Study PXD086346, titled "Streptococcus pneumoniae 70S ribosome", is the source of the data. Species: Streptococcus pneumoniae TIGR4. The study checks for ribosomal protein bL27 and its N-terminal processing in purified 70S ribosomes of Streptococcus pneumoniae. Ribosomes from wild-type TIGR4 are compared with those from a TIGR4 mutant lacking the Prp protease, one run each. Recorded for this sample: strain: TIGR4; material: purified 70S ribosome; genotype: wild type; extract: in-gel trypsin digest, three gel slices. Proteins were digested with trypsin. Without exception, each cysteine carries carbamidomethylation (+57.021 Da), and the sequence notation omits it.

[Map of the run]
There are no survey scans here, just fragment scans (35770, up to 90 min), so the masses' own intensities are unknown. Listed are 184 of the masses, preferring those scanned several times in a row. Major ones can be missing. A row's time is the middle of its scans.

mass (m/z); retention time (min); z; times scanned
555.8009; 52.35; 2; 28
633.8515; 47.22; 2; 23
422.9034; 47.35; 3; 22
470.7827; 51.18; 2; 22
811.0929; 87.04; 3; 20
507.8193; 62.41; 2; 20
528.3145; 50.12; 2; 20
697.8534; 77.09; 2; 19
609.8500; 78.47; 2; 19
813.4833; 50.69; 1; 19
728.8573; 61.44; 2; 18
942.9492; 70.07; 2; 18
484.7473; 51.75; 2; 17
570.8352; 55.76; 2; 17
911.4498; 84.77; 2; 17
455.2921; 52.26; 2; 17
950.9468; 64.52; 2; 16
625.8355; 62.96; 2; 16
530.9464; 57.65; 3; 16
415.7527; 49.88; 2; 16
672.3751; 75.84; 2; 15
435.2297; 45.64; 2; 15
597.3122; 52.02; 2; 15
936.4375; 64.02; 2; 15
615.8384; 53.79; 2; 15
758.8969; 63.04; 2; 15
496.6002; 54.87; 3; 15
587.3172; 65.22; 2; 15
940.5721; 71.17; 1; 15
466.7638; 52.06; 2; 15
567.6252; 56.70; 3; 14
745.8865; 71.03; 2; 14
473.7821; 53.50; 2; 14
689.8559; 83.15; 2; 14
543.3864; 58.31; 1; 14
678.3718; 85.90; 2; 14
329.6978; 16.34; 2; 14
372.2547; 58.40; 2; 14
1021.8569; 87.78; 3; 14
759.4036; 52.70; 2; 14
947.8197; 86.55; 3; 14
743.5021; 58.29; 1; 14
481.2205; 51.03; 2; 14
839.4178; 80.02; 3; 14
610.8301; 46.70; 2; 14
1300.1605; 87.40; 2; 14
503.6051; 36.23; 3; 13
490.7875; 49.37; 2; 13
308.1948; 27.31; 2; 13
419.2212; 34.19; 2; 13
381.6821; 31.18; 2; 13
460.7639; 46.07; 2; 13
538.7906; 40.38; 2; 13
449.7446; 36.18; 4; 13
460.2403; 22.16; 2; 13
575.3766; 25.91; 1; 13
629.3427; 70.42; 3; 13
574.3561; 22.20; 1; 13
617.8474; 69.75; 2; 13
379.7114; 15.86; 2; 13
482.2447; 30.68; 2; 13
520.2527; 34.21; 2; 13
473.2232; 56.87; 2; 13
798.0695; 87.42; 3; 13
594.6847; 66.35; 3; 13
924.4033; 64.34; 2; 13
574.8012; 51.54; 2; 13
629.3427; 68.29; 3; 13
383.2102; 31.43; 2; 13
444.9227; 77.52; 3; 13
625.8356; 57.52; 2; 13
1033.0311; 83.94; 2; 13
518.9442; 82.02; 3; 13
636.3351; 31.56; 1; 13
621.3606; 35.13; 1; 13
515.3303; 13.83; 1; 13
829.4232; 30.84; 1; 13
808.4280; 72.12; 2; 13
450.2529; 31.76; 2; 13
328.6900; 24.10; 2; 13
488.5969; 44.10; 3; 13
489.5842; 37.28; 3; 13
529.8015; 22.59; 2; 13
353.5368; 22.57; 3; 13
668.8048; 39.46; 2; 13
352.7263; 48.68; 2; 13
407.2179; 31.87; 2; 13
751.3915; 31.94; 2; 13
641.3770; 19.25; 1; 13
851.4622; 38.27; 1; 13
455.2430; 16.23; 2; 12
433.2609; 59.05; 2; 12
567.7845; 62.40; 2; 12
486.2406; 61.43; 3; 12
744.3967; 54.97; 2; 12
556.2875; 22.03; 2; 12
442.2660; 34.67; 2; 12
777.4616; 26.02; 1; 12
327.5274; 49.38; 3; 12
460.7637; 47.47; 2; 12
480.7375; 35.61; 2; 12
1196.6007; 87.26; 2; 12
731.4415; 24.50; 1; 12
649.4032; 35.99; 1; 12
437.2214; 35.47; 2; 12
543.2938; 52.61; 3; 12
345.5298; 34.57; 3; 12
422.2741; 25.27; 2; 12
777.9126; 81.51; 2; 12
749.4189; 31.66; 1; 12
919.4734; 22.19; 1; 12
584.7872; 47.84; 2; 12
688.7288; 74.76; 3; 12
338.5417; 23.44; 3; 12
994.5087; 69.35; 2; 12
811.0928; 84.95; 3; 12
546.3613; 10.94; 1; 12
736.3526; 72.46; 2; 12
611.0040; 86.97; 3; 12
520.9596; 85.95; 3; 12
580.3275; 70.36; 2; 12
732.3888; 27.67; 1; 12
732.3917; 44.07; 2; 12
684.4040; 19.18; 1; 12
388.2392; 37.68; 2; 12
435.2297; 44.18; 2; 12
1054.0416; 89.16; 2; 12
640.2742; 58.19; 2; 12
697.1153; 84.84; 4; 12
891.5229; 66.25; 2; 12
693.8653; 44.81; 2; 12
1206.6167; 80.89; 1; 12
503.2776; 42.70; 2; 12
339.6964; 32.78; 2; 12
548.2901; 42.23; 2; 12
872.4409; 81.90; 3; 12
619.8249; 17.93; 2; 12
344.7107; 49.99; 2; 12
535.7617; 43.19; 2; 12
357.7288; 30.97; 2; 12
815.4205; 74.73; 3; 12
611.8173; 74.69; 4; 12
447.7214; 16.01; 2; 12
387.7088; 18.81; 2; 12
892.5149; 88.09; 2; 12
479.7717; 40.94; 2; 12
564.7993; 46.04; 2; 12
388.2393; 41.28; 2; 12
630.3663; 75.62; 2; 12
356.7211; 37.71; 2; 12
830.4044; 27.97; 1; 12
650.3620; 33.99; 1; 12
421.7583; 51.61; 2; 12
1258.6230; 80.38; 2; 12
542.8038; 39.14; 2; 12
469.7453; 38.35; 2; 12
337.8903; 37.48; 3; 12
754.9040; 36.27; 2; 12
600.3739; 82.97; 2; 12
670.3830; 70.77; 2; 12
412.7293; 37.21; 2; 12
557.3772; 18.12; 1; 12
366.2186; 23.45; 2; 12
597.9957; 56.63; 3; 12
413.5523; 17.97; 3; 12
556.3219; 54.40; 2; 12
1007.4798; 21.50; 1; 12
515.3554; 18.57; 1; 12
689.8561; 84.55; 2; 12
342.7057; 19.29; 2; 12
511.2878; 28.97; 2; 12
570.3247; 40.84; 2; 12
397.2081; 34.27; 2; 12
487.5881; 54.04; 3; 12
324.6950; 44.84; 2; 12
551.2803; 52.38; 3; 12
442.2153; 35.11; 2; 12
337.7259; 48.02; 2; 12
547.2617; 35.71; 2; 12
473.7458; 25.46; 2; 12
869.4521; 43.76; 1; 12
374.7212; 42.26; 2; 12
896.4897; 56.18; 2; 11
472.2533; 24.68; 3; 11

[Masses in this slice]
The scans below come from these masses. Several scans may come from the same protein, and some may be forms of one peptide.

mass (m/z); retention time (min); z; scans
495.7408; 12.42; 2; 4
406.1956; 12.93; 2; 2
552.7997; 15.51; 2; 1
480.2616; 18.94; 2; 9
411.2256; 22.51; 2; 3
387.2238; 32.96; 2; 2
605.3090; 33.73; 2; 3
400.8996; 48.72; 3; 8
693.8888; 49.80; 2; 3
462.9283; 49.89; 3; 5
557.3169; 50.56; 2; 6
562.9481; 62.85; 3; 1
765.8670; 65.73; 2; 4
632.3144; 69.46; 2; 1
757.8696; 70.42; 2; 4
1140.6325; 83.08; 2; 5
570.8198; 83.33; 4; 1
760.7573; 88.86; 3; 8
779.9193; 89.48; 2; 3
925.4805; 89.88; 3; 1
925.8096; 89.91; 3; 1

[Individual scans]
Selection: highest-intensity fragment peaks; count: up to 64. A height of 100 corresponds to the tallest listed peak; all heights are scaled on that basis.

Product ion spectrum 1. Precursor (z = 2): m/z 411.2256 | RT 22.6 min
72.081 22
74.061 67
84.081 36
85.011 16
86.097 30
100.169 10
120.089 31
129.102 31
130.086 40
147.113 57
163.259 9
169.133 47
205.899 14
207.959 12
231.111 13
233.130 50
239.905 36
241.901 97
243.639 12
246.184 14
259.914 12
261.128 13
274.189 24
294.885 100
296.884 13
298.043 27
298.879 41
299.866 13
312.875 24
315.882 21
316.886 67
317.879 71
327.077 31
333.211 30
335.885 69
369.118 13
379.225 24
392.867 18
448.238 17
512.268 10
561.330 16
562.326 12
Matched peaks:
y1 147.11
y2 246.18
y3 333.21
y4 448.24
y5 561.33
b2 261.13
y1-H2O 129.10
y1-NH3 130.09
a2 233.13
prec-CH4SO(2+) 379.23
immonium V 72.08
immonium K-NH3 84.08
immonium L/I 86.10
Proposed peptides: {"M[Oxidation]LIDSVK": 0.99}
Source protein: Oligopeptide transport system permease protein AmiC (amiC, P0A4M7)

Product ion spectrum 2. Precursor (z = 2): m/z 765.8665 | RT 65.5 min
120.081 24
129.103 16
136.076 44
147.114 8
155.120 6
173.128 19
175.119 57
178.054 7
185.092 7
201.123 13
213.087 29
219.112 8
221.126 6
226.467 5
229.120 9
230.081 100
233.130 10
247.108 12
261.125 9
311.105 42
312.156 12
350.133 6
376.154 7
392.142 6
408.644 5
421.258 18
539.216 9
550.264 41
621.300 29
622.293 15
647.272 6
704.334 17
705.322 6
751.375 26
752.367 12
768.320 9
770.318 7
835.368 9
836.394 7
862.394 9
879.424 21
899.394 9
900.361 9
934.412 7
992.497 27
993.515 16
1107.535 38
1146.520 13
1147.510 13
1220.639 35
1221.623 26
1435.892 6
Matched peaks:
y1 175.12
y3 421.26
y6 751.38
y7 879.42
y8 992.50
y9 1107.54
y10 1220.64
b2 311.11
b4 539.22
y7-NH3 862.39
b2-CH4SO 247.11
int M[Oxidation]ID 376.15
immonium F 120.08
immonium Y 136.08
Proposed peptides: {"YM[Oxidation]IDLQSQDFVR": 0.99}
Source protein: Oligopeptide transport system permease protein AmiC (amiC, P0A4M7)

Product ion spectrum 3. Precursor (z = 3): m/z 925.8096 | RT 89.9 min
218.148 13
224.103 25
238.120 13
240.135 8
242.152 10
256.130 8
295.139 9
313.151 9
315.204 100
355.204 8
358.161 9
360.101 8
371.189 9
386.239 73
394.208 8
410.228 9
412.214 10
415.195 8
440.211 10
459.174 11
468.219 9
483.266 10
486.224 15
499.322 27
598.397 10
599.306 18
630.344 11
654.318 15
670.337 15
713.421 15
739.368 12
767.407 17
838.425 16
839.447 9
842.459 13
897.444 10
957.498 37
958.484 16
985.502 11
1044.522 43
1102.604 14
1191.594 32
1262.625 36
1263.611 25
Matched peaks:
y2 218.15
y3 315.20
y4 386.24
y5 499.32
y6 598.40
y7 713.42
y8 842.46
y9 957.50
y10 1044.52
y11 1191.59
y12 1262.63
b3 242.15
b4 371.19
b5 486.22
b6 599.31
b7 670.34
b8-H2O 739.37
b9-H2O 838.43
b10-H2O 985.50
int PSA-H2O 238.12
int APA 240.14
int PSA 256.13
int GPSA 313.15
int LED 358.16
int N[Deamidated]EDV 459.17
Proposed peptides: {"AGLEDLASVFVGPSAVAFSN[Deamidated]EDVIAPAK": 0.99}
Source protein: Large ribosomal subunit protein uL10 (rplJ, P66050)

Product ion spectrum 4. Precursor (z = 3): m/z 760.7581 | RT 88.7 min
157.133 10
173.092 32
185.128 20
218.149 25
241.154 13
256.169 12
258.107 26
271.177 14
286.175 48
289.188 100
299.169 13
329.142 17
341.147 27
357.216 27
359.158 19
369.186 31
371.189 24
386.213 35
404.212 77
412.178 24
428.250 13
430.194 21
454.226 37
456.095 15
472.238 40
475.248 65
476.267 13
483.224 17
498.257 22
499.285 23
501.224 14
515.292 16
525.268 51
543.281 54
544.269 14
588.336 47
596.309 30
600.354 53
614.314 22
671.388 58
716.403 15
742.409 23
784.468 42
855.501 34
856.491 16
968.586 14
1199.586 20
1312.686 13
Matched peaks:
y3 386.21
y5 600.35
y6 671.39
y7 784.47
y8 855.50
y8(2+) 428.25
y9 968.59
b4 299.17
b13 1199.59
b14 1312.69
y3-NH3 369.19
a4 271.18
int EGA 258.11
int LAT 286.18
int GAIE 371.19
Proposed peptides: {"GGAIEGAVASKEEILALATLPNR": 0.90}
Source protein: Large ribosomal subunit protein uL10 (rplJ, P66050)

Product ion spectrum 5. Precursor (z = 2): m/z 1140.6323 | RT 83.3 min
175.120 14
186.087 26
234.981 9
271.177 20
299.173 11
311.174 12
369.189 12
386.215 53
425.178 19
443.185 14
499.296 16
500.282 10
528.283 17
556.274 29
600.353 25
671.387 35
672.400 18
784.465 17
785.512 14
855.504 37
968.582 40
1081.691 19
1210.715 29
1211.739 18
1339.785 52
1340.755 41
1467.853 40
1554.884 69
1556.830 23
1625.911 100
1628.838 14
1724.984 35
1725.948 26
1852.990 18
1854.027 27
Same neutral mass as scan 4, in a different charge state, but 5 min earlier. Shared peaks include that scan's b4, y3, y5, y6, y7, y8 and y9.
Matched peaks:
y1 175.12
y3 386.22
y4 499.30
y5 600.35
y6 671.39
y7 784.47
y8 855.50
y9 968.58
y10 1081.69
y11 1210.72
y13 1467.85
y14 1554.88
y15 1625.91
y16 1724.98
b3 186.09
b4 299.17
b7 556.27
y3-NH3 369.19
a4 271.18
Proposed peptides: {"GGAIEGAVASKEEILALATLPNR": 0.99}
Source protein: Large ribosomal subunit protein uL10 (rplJ, P66050)

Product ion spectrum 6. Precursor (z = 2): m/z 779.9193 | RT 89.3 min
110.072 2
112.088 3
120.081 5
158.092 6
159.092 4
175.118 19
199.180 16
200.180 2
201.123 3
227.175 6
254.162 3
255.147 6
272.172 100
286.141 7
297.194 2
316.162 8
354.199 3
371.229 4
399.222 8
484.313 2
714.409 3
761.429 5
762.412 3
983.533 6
Matched peaks:
y1 175.12
y2 272.17
y6 714.41
b2 227.18
b4 399.22
y1-NH3 158.09
y2-H2O 254.16
y2-NH3 255.15
y8-CH4SO 983.53
a2 199.18
a4 371.23
int LGD 286.14
immonium R-NH3 112.09
immonium W 159.09
Proposed peptides: {"LLGDIWM[Oxidation]TIIDPR": 0.90}
Source protein: Oligopeptide transport system permease protein AmiC (amiC, P0A4M7)

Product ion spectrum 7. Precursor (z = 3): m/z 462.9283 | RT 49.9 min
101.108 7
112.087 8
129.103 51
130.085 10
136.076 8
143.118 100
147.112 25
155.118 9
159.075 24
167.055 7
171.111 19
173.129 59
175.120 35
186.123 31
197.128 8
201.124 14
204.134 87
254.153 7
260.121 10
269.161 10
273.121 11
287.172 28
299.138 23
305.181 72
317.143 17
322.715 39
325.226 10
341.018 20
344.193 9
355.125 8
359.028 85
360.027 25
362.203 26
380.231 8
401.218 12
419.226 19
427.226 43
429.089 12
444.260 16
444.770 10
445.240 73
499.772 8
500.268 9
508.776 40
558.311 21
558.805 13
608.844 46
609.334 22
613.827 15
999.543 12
Matched peaks:
y1 175.12
y5(2+) 322.72
y6(2+) 380.23
y7(2+) 444.26
y8(2+) 508.78
y9(2+) 558.31
y10(2+) 608.84
b2 171.11
b5 500.27
y8-H2O(2+) 499.77
b3-H2O 254.15
a2 143.12
immonium R-NH3 112.09
Proposed peptides: {"GLTVEQDTVLRR": 0.99}
Source protein: Large ribosomal subunit protein uL10 (rplJ, P66050)

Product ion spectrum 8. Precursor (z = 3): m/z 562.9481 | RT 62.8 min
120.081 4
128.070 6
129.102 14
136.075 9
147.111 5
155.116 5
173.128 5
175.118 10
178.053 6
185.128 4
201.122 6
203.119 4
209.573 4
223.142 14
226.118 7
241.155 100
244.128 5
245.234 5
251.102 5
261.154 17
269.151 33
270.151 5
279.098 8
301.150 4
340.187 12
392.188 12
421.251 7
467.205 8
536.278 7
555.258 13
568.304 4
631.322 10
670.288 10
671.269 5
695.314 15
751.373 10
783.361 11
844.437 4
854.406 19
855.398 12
Against scan 2, this peptide measures about 156.10 Da heavier. Shared peaks include scan 2's y1, y3 and y6. Shifted by that mass: that scan's b2 to 467.21 (b3 here), b4 to 695.31 (b5 here).
Matched peaks:
y1 175.12
y3 421.25
y4 536.28
y6 751.37
b3 467.21
b5 695.31
immonium F 120.08
immonium Y 136.08
Proposed peptides: {"RYM[Oxidation]IDLQSQDFVR": 0.99}
Source protein: Oligopeptide transport system permease protein AmiC (amiC, P0A4M7)

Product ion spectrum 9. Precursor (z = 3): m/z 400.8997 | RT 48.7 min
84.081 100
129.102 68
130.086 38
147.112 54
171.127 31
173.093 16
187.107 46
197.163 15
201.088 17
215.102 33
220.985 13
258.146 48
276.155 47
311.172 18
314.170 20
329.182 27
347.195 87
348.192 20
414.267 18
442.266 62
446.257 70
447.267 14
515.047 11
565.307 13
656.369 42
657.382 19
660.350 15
Matched peaks:
y1 147.11
y2 276.16
y3 347.20
y4 446.26
y6 660.35
b3 329.18
b4 442.27
b6 656.37
y1-H2O 129.10
y1-NH3 130.09
y2-H2O 258.15
b3-H2O 311.17
int AE-CO 173.09
int VD-CO 187.11
int AE 201.09
int VD 215.10
int AEL 314.17
immonium K-NH3 84.08
Proposed peptides: {"KAELVDVVAEK": 0.99}
Source protein: Large ribosomal subunit protein uL10 (rplJ, P66050)

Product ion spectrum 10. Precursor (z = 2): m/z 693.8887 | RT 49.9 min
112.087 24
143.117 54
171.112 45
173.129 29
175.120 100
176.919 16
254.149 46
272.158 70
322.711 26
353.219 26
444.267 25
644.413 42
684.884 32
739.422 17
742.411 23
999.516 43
Matched peaks:
y1 175.12
y5 644.41
b2 171.11
b3 272.16
y6-NH3 742.41
y8-NH3 999.52
b3-H2O 254.15
b4-H2O 353.22
a2 143.12
prec-H2O(2+) 684.88
immonium R-NH3 112.09
Proposed peptides: {"GLTVEQDTVLRR": 0.90}
Source protein: Large ribosomal subunit protein uL10 (rplJ, P66050)

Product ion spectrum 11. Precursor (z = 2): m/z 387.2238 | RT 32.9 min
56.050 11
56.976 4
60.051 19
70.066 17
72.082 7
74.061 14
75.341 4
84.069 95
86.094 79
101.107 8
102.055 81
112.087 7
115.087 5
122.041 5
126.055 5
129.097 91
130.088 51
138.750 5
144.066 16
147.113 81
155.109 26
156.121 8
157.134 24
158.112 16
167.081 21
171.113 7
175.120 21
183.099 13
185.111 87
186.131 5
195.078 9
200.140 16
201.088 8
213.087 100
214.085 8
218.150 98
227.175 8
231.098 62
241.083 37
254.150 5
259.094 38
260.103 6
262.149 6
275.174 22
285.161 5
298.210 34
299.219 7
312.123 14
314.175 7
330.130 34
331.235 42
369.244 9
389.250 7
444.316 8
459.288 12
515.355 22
Matched peaks:
y1 147.11
y2 218.15
y3 331.24
y4 444.32
y5 515.36
b2 259.09
b3 330.13
y1-NH3 130.09
y2-H2O 200.14
b2-H2O 241.08
b3-H2O 312.12
a1 102.06
a2 231.10
int EA 201.09
int II 227.18
int AII 298.21
immonium K 101.11
Proposed peptides: {"[Acetyl]-SEAIIAK": 0.99}
Source protein: Large ribosomal subunit protein uL10 (rplJ, P66050)

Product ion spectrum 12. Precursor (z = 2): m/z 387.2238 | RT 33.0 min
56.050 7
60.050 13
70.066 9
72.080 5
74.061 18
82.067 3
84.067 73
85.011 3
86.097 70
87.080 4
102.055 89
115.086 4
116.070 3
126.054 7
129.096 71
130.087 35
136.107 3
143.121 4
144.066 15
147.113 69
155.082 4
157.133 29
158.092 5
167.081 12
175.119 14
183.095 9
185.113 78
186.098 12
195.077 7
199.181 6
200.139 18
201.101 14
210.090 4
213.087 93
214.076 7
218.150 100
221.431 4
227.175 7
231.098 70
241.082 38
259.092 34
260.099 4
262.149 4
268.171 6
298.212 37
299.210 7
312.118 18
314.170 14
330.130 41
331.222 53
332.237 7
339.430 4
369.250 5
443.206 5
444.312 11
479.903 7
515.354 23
The same precursor as scan 11 and at about the same time. Recurring here: scan 11's b2, b3, y1, y2, y4 and y5.
Matched peaks:
y1 147.11
y2 218.15
y4 444.31
y5 515.35
b2 259.09
b3 330.13
y1-NH3 130.09
y2-H2O 200.14
b2-H2O 241.08
b3-H2O 312.12
a1 102.06
a2 231.10
int II-CO 199.18
int II 227.18
int AII 298.21
int EAI 314.17
int AIIA 369.25
immonium L/I 86.10
Proposed peptides: {"[Acetyl]-SEAIIAK": 0.98}
Source protein: Large ribosomal subunit protein uL10 (rplJ, P66050)

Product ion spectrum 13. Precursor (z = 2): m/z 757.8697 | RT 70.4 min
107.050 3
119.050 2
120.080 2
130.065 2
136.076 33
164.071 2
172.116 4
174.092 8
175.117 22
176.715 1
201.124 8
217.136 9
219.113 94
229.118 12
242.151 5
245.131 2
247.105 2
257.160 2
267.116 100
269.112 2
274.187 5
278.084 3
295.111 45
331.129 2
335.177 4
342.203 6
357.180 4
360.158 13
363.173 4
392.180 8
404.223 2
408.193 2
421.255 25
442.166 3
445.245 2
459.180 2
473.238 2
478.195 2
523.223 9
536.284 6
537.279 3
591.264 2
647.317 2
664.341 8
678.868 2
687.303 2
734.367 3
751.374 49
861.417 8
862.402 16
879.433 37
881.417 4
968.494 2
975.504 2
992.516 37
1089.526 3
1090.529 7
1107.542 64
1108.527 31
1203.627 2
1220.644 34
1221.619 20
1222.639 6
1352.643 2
Against scan 2, the neutral mass is about 15.99 Da lighter. Shared peaks include that scan's y1, y3, y6, y7, y8 and y9. Moved by the same mass: that scan's b2 to 295.11, b4 to 523.22.
Matched peaks:
y1 175.12
y2 274.19
y3 421.26
y4 536.28
y5 664.34
y6 751.37
y7 879.43
y8 992.52
y9 1107.54
b2 295.11
b3 408.19
b4 523.22
y2-NH3 257.16
y5-NH3 647.32
y7-H2O 861.42
y7-NH3 862.40
y9-H2O 1089.53
a2 267.12
int ID-CO 201.12
int MI-CO 217.14
int ID 229.12
int LQ 242.15
int MI 245.13
int IDL 342.20
int DLQ 357.18
int MID 360.16
int QSQD 459.18
int SQDF 478.20
immonium F 120.08
immonium Y 136.08
Proposed peptides: {"YMIDLQSQDFVR": 0.99}
Source protein: Oligopeptide transport system permease protein AmiC (amiC, P0A4M7)

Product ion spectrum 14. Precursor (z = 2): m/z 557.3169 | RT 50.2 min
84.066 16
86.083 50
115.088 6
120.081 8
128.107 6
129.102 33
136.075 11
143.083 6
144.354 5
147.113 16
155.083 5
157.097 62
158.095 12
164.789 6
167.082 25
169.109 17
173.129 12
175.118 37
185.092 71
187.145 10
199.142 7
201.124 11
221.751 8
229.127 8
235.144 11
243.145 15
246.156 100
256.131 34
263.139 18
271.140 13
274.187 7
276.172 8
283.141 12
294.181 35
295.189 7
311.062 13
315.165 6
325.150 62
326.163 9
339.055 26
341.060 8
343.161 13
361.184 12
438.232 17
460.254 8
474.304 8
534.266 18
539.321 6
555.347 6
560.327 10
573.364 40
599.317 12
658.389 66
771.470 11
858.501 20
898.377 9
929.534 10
Matched peaks:
y1 175.12
y2 246.16
y3 361.18
y4 460.25
y6 658.39
y7 771.47
y8 858.50
y9 929.53
b2 185.09
b3 256.13
b4 343.16
y1-NH3 158.10
y2-NH3 229.13
b2-H2O 167.08
b4-H2O 325.15
b5-H2O 438.23
a2 157.10
a4 315.17
int AA-CO 115.09
int AA 143.08
int SI-CO 173.13
int VV 199.14
int SI 201.12
Proposed peptides: {"[Acetyl]-AAASIVVVDAR": 0.90}
Source protein: Large ribosomal subunit protein uL10 (rplJ, P66050)

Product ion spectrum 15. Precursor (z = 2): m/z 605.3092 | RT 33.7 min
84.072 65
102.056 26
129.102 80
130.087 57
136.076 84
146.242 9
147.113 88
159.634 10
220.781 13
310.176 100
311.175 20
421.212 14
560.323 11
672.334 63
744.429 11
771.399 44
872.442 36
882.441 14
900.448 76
Matched peaks:
y1 147.11
y2 310.18
b6 672.33
b7 771.40
b8 900.45
y1-H2O 129.10
y1-NH3 130.09
y3-H2O 421.21
a1 102.06
a8 872.44
immonium Y 136.08
Proposed peptides: {"ELRGSEVEYK": 0.90}
Source protein: Large ribosomal subunit protein uL10 (rplJ, P66050)

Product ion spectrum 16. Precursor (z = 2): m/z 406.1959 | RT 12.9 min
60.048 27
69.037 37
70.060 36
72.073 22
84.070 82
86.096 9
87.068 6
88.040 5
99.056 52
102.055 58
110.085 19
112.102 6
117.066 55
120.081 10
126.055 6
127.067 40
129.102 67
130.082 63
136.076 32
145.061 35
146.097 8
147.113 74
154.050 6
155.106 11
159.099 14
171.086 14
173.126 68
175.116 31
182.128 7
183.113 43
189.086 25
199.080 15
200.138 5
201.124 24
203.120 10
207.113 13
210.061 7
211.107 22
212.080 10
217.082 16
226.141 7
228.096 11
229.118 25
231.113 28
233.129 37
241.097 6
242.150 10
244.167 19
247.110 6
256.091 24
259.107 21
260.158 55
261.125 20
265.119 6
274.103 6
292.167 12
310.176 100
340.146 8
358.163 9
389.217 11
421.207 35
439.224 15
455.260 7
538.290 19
Relative to scan 15, the neutral mass is about 398.23 Da lighter. Shared peaks include that scan's y1 and y2. Shifted by that mass: scan 15's b6 to 274.10 (b3 here).
Matched peaks:
y1 147.11
y2 310.18
y3 439.22
y4 538.29
b2 145.06
b3 274.10
y1-H2O 129.10
y2-H2O 292.17
y3-H2O 421.21
b3-H2O 256.09
a2 117.07
int EVE 358.16
immonium E 102.06
immonium Y 136.08
Proposed peptides: {"GSEVEYK": 0.95}
Source protein: Large ribosomal subunit protein uL10 (rplJ, P66050)

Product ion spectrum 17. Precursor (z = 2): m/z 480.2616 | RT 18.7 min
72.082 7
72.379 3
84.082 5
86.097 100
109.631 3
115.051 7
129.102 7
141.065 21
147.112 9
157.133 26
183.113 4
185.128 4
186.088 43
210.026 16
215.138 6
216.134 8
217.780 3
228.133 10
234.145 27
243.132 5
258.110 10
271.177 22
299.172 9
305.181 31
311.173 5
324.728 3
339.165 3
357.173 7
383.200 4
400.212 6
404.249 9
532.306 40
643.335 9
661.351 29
Against scan 5, this peptide measures about 1320.74 Da lighter. Shared peaks include that scan's b3 and b4. Shifted by that mass: scan 5's y13 to 147.11 (y1 here), y14 to 234.15 (y2 here), y16 to 404.25 (y4 here).
Matched peaks:
y1 147.11
y2 234.15
y3 305.18
y4 404.25
y6 532.31
y7 661.35
b2 115.05
b3 186.09
b4 299.17
y1-H2O 129.10
y2-H2O 216.13
y7-H2O 643.34
a4 271.18
int AI-CO 157.13
int AI 185.13
int IE-CO 215.14
int GAV 228.13
int IE 243.13
int EGA 258.11
int EGAV 357.17
immonium V 72.08
immonium K-NH3 84.08
immonium L/I 86.10
Proposed peptides: {"GGAIEGAVASK": 0.99}
Source protein: Large ribosomal subunit protein uL10 (rplJ, P66050)

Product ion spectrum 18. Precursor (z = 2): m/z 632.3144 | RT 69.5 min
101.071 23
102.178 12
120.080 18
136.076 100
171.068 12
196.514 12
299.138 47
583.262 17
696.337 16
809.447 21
Matched peaks:
y5 583.26
y7 809.45
a2 299.14
immonium Q 101.07
immonium F 120.08
immonium Y 136.08
Proposed peptides: {"YYQLLSDFSK": 0.60}
Source protein: Conserved domain protein (SP_0790, A0A0H2UPG9), if the peptide is right

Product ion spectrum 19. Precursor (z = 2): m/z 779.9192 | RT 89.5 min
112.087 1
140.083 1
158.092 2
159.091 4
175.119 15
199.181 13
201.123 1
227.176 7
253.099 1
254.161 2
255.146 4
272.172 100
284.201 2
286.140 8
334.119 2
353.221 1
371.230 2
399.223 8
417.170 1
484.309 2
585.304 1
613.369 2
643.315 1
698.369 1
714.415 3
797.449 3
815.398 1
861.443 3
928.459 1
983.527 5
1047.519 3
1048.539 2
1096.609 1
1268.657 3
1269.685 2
The same precursor as scan 6 and at about the same time. Shared peaks include that scan's b2, b4, y1, y2 and y6.
Matched peaks:
y1 175.12
y2 272.17
y5 613.37
y6 714.42
y7 861.44
y8 1047.52
b2 227.18
b3 284.20
b4 399.22
y1-NH3 158.09
y2-H2O 254.16
y2-NH3 255.15
y7-CH4SO 797.45
y8-CH4SO 983.53
y9-CH4SO 1096.61
y11-CH4SO 1268.66
b8-H2O 928.46
a2 199.18
a4 371.23
int LGD 286.14
immonium R-NH3 112.09
immonium W 159.09
Proposed peptides: {"LLGDIWM[Oxidation]TIIDPR": 0.99}
Source protein: Oligopeptide transport system permease protein AmiC (amiC, P0A4M7)

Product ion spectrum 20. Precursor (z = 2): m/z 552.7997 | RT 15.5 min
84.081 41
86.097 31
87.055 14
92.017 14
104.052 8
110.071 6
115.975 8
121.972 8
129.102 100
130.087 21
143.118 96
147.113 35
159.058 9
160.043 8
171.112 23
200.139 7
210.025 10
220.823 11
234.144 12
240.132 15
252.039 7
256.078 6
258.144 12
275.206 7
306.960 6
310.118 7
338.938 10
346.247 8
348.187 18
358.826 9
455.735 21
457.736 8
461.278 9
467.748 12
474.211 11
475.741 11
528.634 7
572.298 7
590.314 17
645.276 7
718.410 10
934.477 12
Matched peaks:
y1 147.11
y3 348.19
y4 461.28
y5 590.31
y6 718.41
y8 934.48
y8(2+) 467.75
b2 171.11
b3 258.14
y1-H2O 129.10
y1-NH3 130.09
y5-H2O 572.30
b3-H2O 240.13
a2 143.12
immonium K-NH3 84.08
immonium L/I 86.10
immonium N 87.06
Proposed peptides: {"GLSEKEISNK": 0.99}
Source protein: Oligopeptide transport system permease protein AmiC (amiC, P0A4M7)

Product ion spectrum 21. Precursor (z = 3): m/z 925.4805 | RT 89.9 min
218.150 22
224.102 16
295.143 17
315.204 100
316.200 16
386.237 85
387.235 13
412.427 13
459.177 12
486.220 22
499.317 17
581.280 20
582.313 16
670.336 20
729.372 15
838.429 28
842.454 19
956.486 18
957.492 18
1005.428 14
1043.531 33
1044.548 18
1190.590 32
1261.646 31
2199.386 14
Relative to scan 3, this peptide measures about 0.99 Da lighter. Recurring here: that scan's b5, b7, y2, y3, y4, y5 and y8. Moved by the same mass: that scan's y10 to 1043.53, y11 to 1190.59, y12 to 1261.65.
Matched peaks:
y2 218.15
y3 315.20
y4 386.24
y5 499.32
y8 842.45
y9 956.49
y10 1043.53
y11 1190.59
y12 1261.65
b5 486.22
b7 670.34
y21-NH3(2+) 1044.55
b6-H2O 581.28
b9-H2O 838.43
y9 isotope 957.49
Proposed peptides: {"AGLEDLASVFVGPSAVAFSNEDVIAPAK": 0.90}
Source protein: Large ribosomal subunit protein uL10 (rplJ, P66050)

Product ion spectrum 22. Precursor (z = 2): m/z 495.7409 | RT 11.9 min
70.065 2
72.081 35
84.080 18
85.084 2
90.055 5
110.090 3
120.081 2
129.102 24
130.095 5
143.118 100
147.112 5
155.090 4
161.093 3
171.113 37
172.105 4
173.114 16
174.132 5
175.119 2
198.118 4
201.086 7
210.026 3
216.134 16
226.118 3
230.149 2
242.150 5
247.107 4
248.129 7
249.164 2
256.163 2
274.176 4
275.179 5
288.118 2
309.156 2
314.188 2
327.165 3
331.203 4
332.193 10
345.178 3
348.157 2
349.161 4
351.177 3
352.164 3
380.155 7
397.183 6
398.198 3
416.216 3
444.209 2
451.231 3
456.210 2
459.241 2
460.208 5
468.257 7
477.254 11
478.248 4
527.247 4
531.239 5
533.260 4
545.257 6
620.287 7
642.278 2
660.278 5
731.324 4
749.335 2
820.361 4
Matched peaks:
y1 90.06
y2 161.09
y5 533.26
y6 620.29
y7 749.34
y8 820.36
b2 171.11
b3 242.15
y7-H2O 731.32
a2 143.12
int AE 201.09
int SK 216.13
int AES 288.12
int ESK-H2O 327.17
int ESK 345.18
int AESK 416.22
int KEDA 444.21
int SKED 460.21
immonium V 72.08
immonium K-NH3 84.08
immonium K-NH3 isotope 85.08
Proposed peptides: {"AVAESKEDAA": 0.99}
Source protein: Large ribosomal subunit protein uL10 (rplJ, P66050)

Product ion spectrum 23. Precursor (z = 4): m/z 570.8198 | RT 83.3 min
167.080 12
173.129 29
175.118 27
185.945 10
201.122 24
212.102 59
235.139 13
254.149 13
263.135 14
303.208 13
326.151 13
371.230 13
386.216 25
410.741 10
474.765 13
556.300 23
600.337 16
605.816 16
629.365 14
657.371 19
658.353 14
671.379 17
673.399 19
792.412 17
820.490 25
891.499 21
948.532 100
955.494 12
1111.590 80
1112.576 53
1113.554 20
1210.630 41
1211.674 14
Same neutral mass as scan 5, at another charge and at about the same time. Shared peaks include scan 5's y1, y3 and y6.
Matched peaks:
y1 175.12
y3 386.22
y5 600.34
y6 671.38
b19(2+) 891.50
Proposed peptides: {"GGAIEGAVASKEEILALATLPNR": 0.60}
Source protein: Large ribosomal subunit protein uL10 (rplJ, P66050), if the peptide is right

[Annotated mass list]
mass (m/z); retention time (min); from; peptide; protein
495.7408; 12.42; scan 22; AVAESKEDAA; rplJ
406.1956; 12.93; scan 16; GSEVEYK; rplJ
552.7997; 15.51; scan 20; GLSEKEISNK; amiC
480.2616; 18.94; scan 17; GGAIEGAVASK; rplJ
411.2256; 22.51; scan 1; M[Oxidation]LIDSVK; amiC
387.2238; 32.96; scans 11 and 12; [Acetyl]-SEAIIAK; rplJ
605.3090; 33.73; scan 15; ELRGSEVEYK; rplJ
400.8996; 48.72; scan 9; KAELVDVVAEK; rplJ
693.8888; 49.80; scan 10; GLTVEQDTVLRR; rplJ
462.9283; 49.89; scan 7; GLTVEQDTVLRR; rplJ
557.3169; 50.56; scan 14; [Acetyl]-AAASIVVVDAR; rplJ
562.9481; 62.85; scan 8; RYM[Oxidation]IDLQSQDFVR; amiC
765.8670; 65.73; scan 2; YM[Oxidation]IDLQSQDFVR; amiC
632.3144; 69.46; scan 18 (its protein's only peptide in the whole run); YYQLLSDFSK (uncertain); Conserved domain protein (A0A0H2UPG9), if the peptide is right (rests on one peptide)
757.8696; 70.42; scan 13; YMIDLQSQDFVR; amiC
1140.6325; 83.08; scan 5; GGAIEGAVASKEEILALATLPNR; rplJ
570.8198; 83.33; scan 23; GGAIEGAVASKEEILALATLPNR (uncertain); rplJ, if the peptide is right
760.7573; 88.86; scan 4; GGAIEGAVASKEEILALATLPNR; rplJ
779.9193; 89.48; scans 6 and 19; LLGDIWM[Oxidation]TIIDPR; amiC
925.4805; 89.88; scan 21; AGLEDLASVFVGPSAVAFSNEDVIAPAK; rplJ
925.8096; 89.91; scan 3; AGLEDLASVFVGPSAVAFSN[Deamidated]EDVIAPAK; rplJ

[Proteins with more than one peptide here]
- Scans 1, 2, 6, 8, 13, 19 and 20: 5 peptides of Oligopeptide transport system permease protein AmiC (amiC, P0A4M7). These scans cover residues 381-393, 399-408, 448-454 and 477-489 of its 498 residues.
- Scans 3, 4, 5, 7, 9, 10, 11, 12, 14, 15, 16, 17, 21 and 22: 10 peptides of Large ribosomal subunit protein uL10 (rplJ, P66050). These scans cover residues 2-19, 22-54, 68-95, 111-133 and 157-166 of its 166 residues. Scan 23 may belong here too.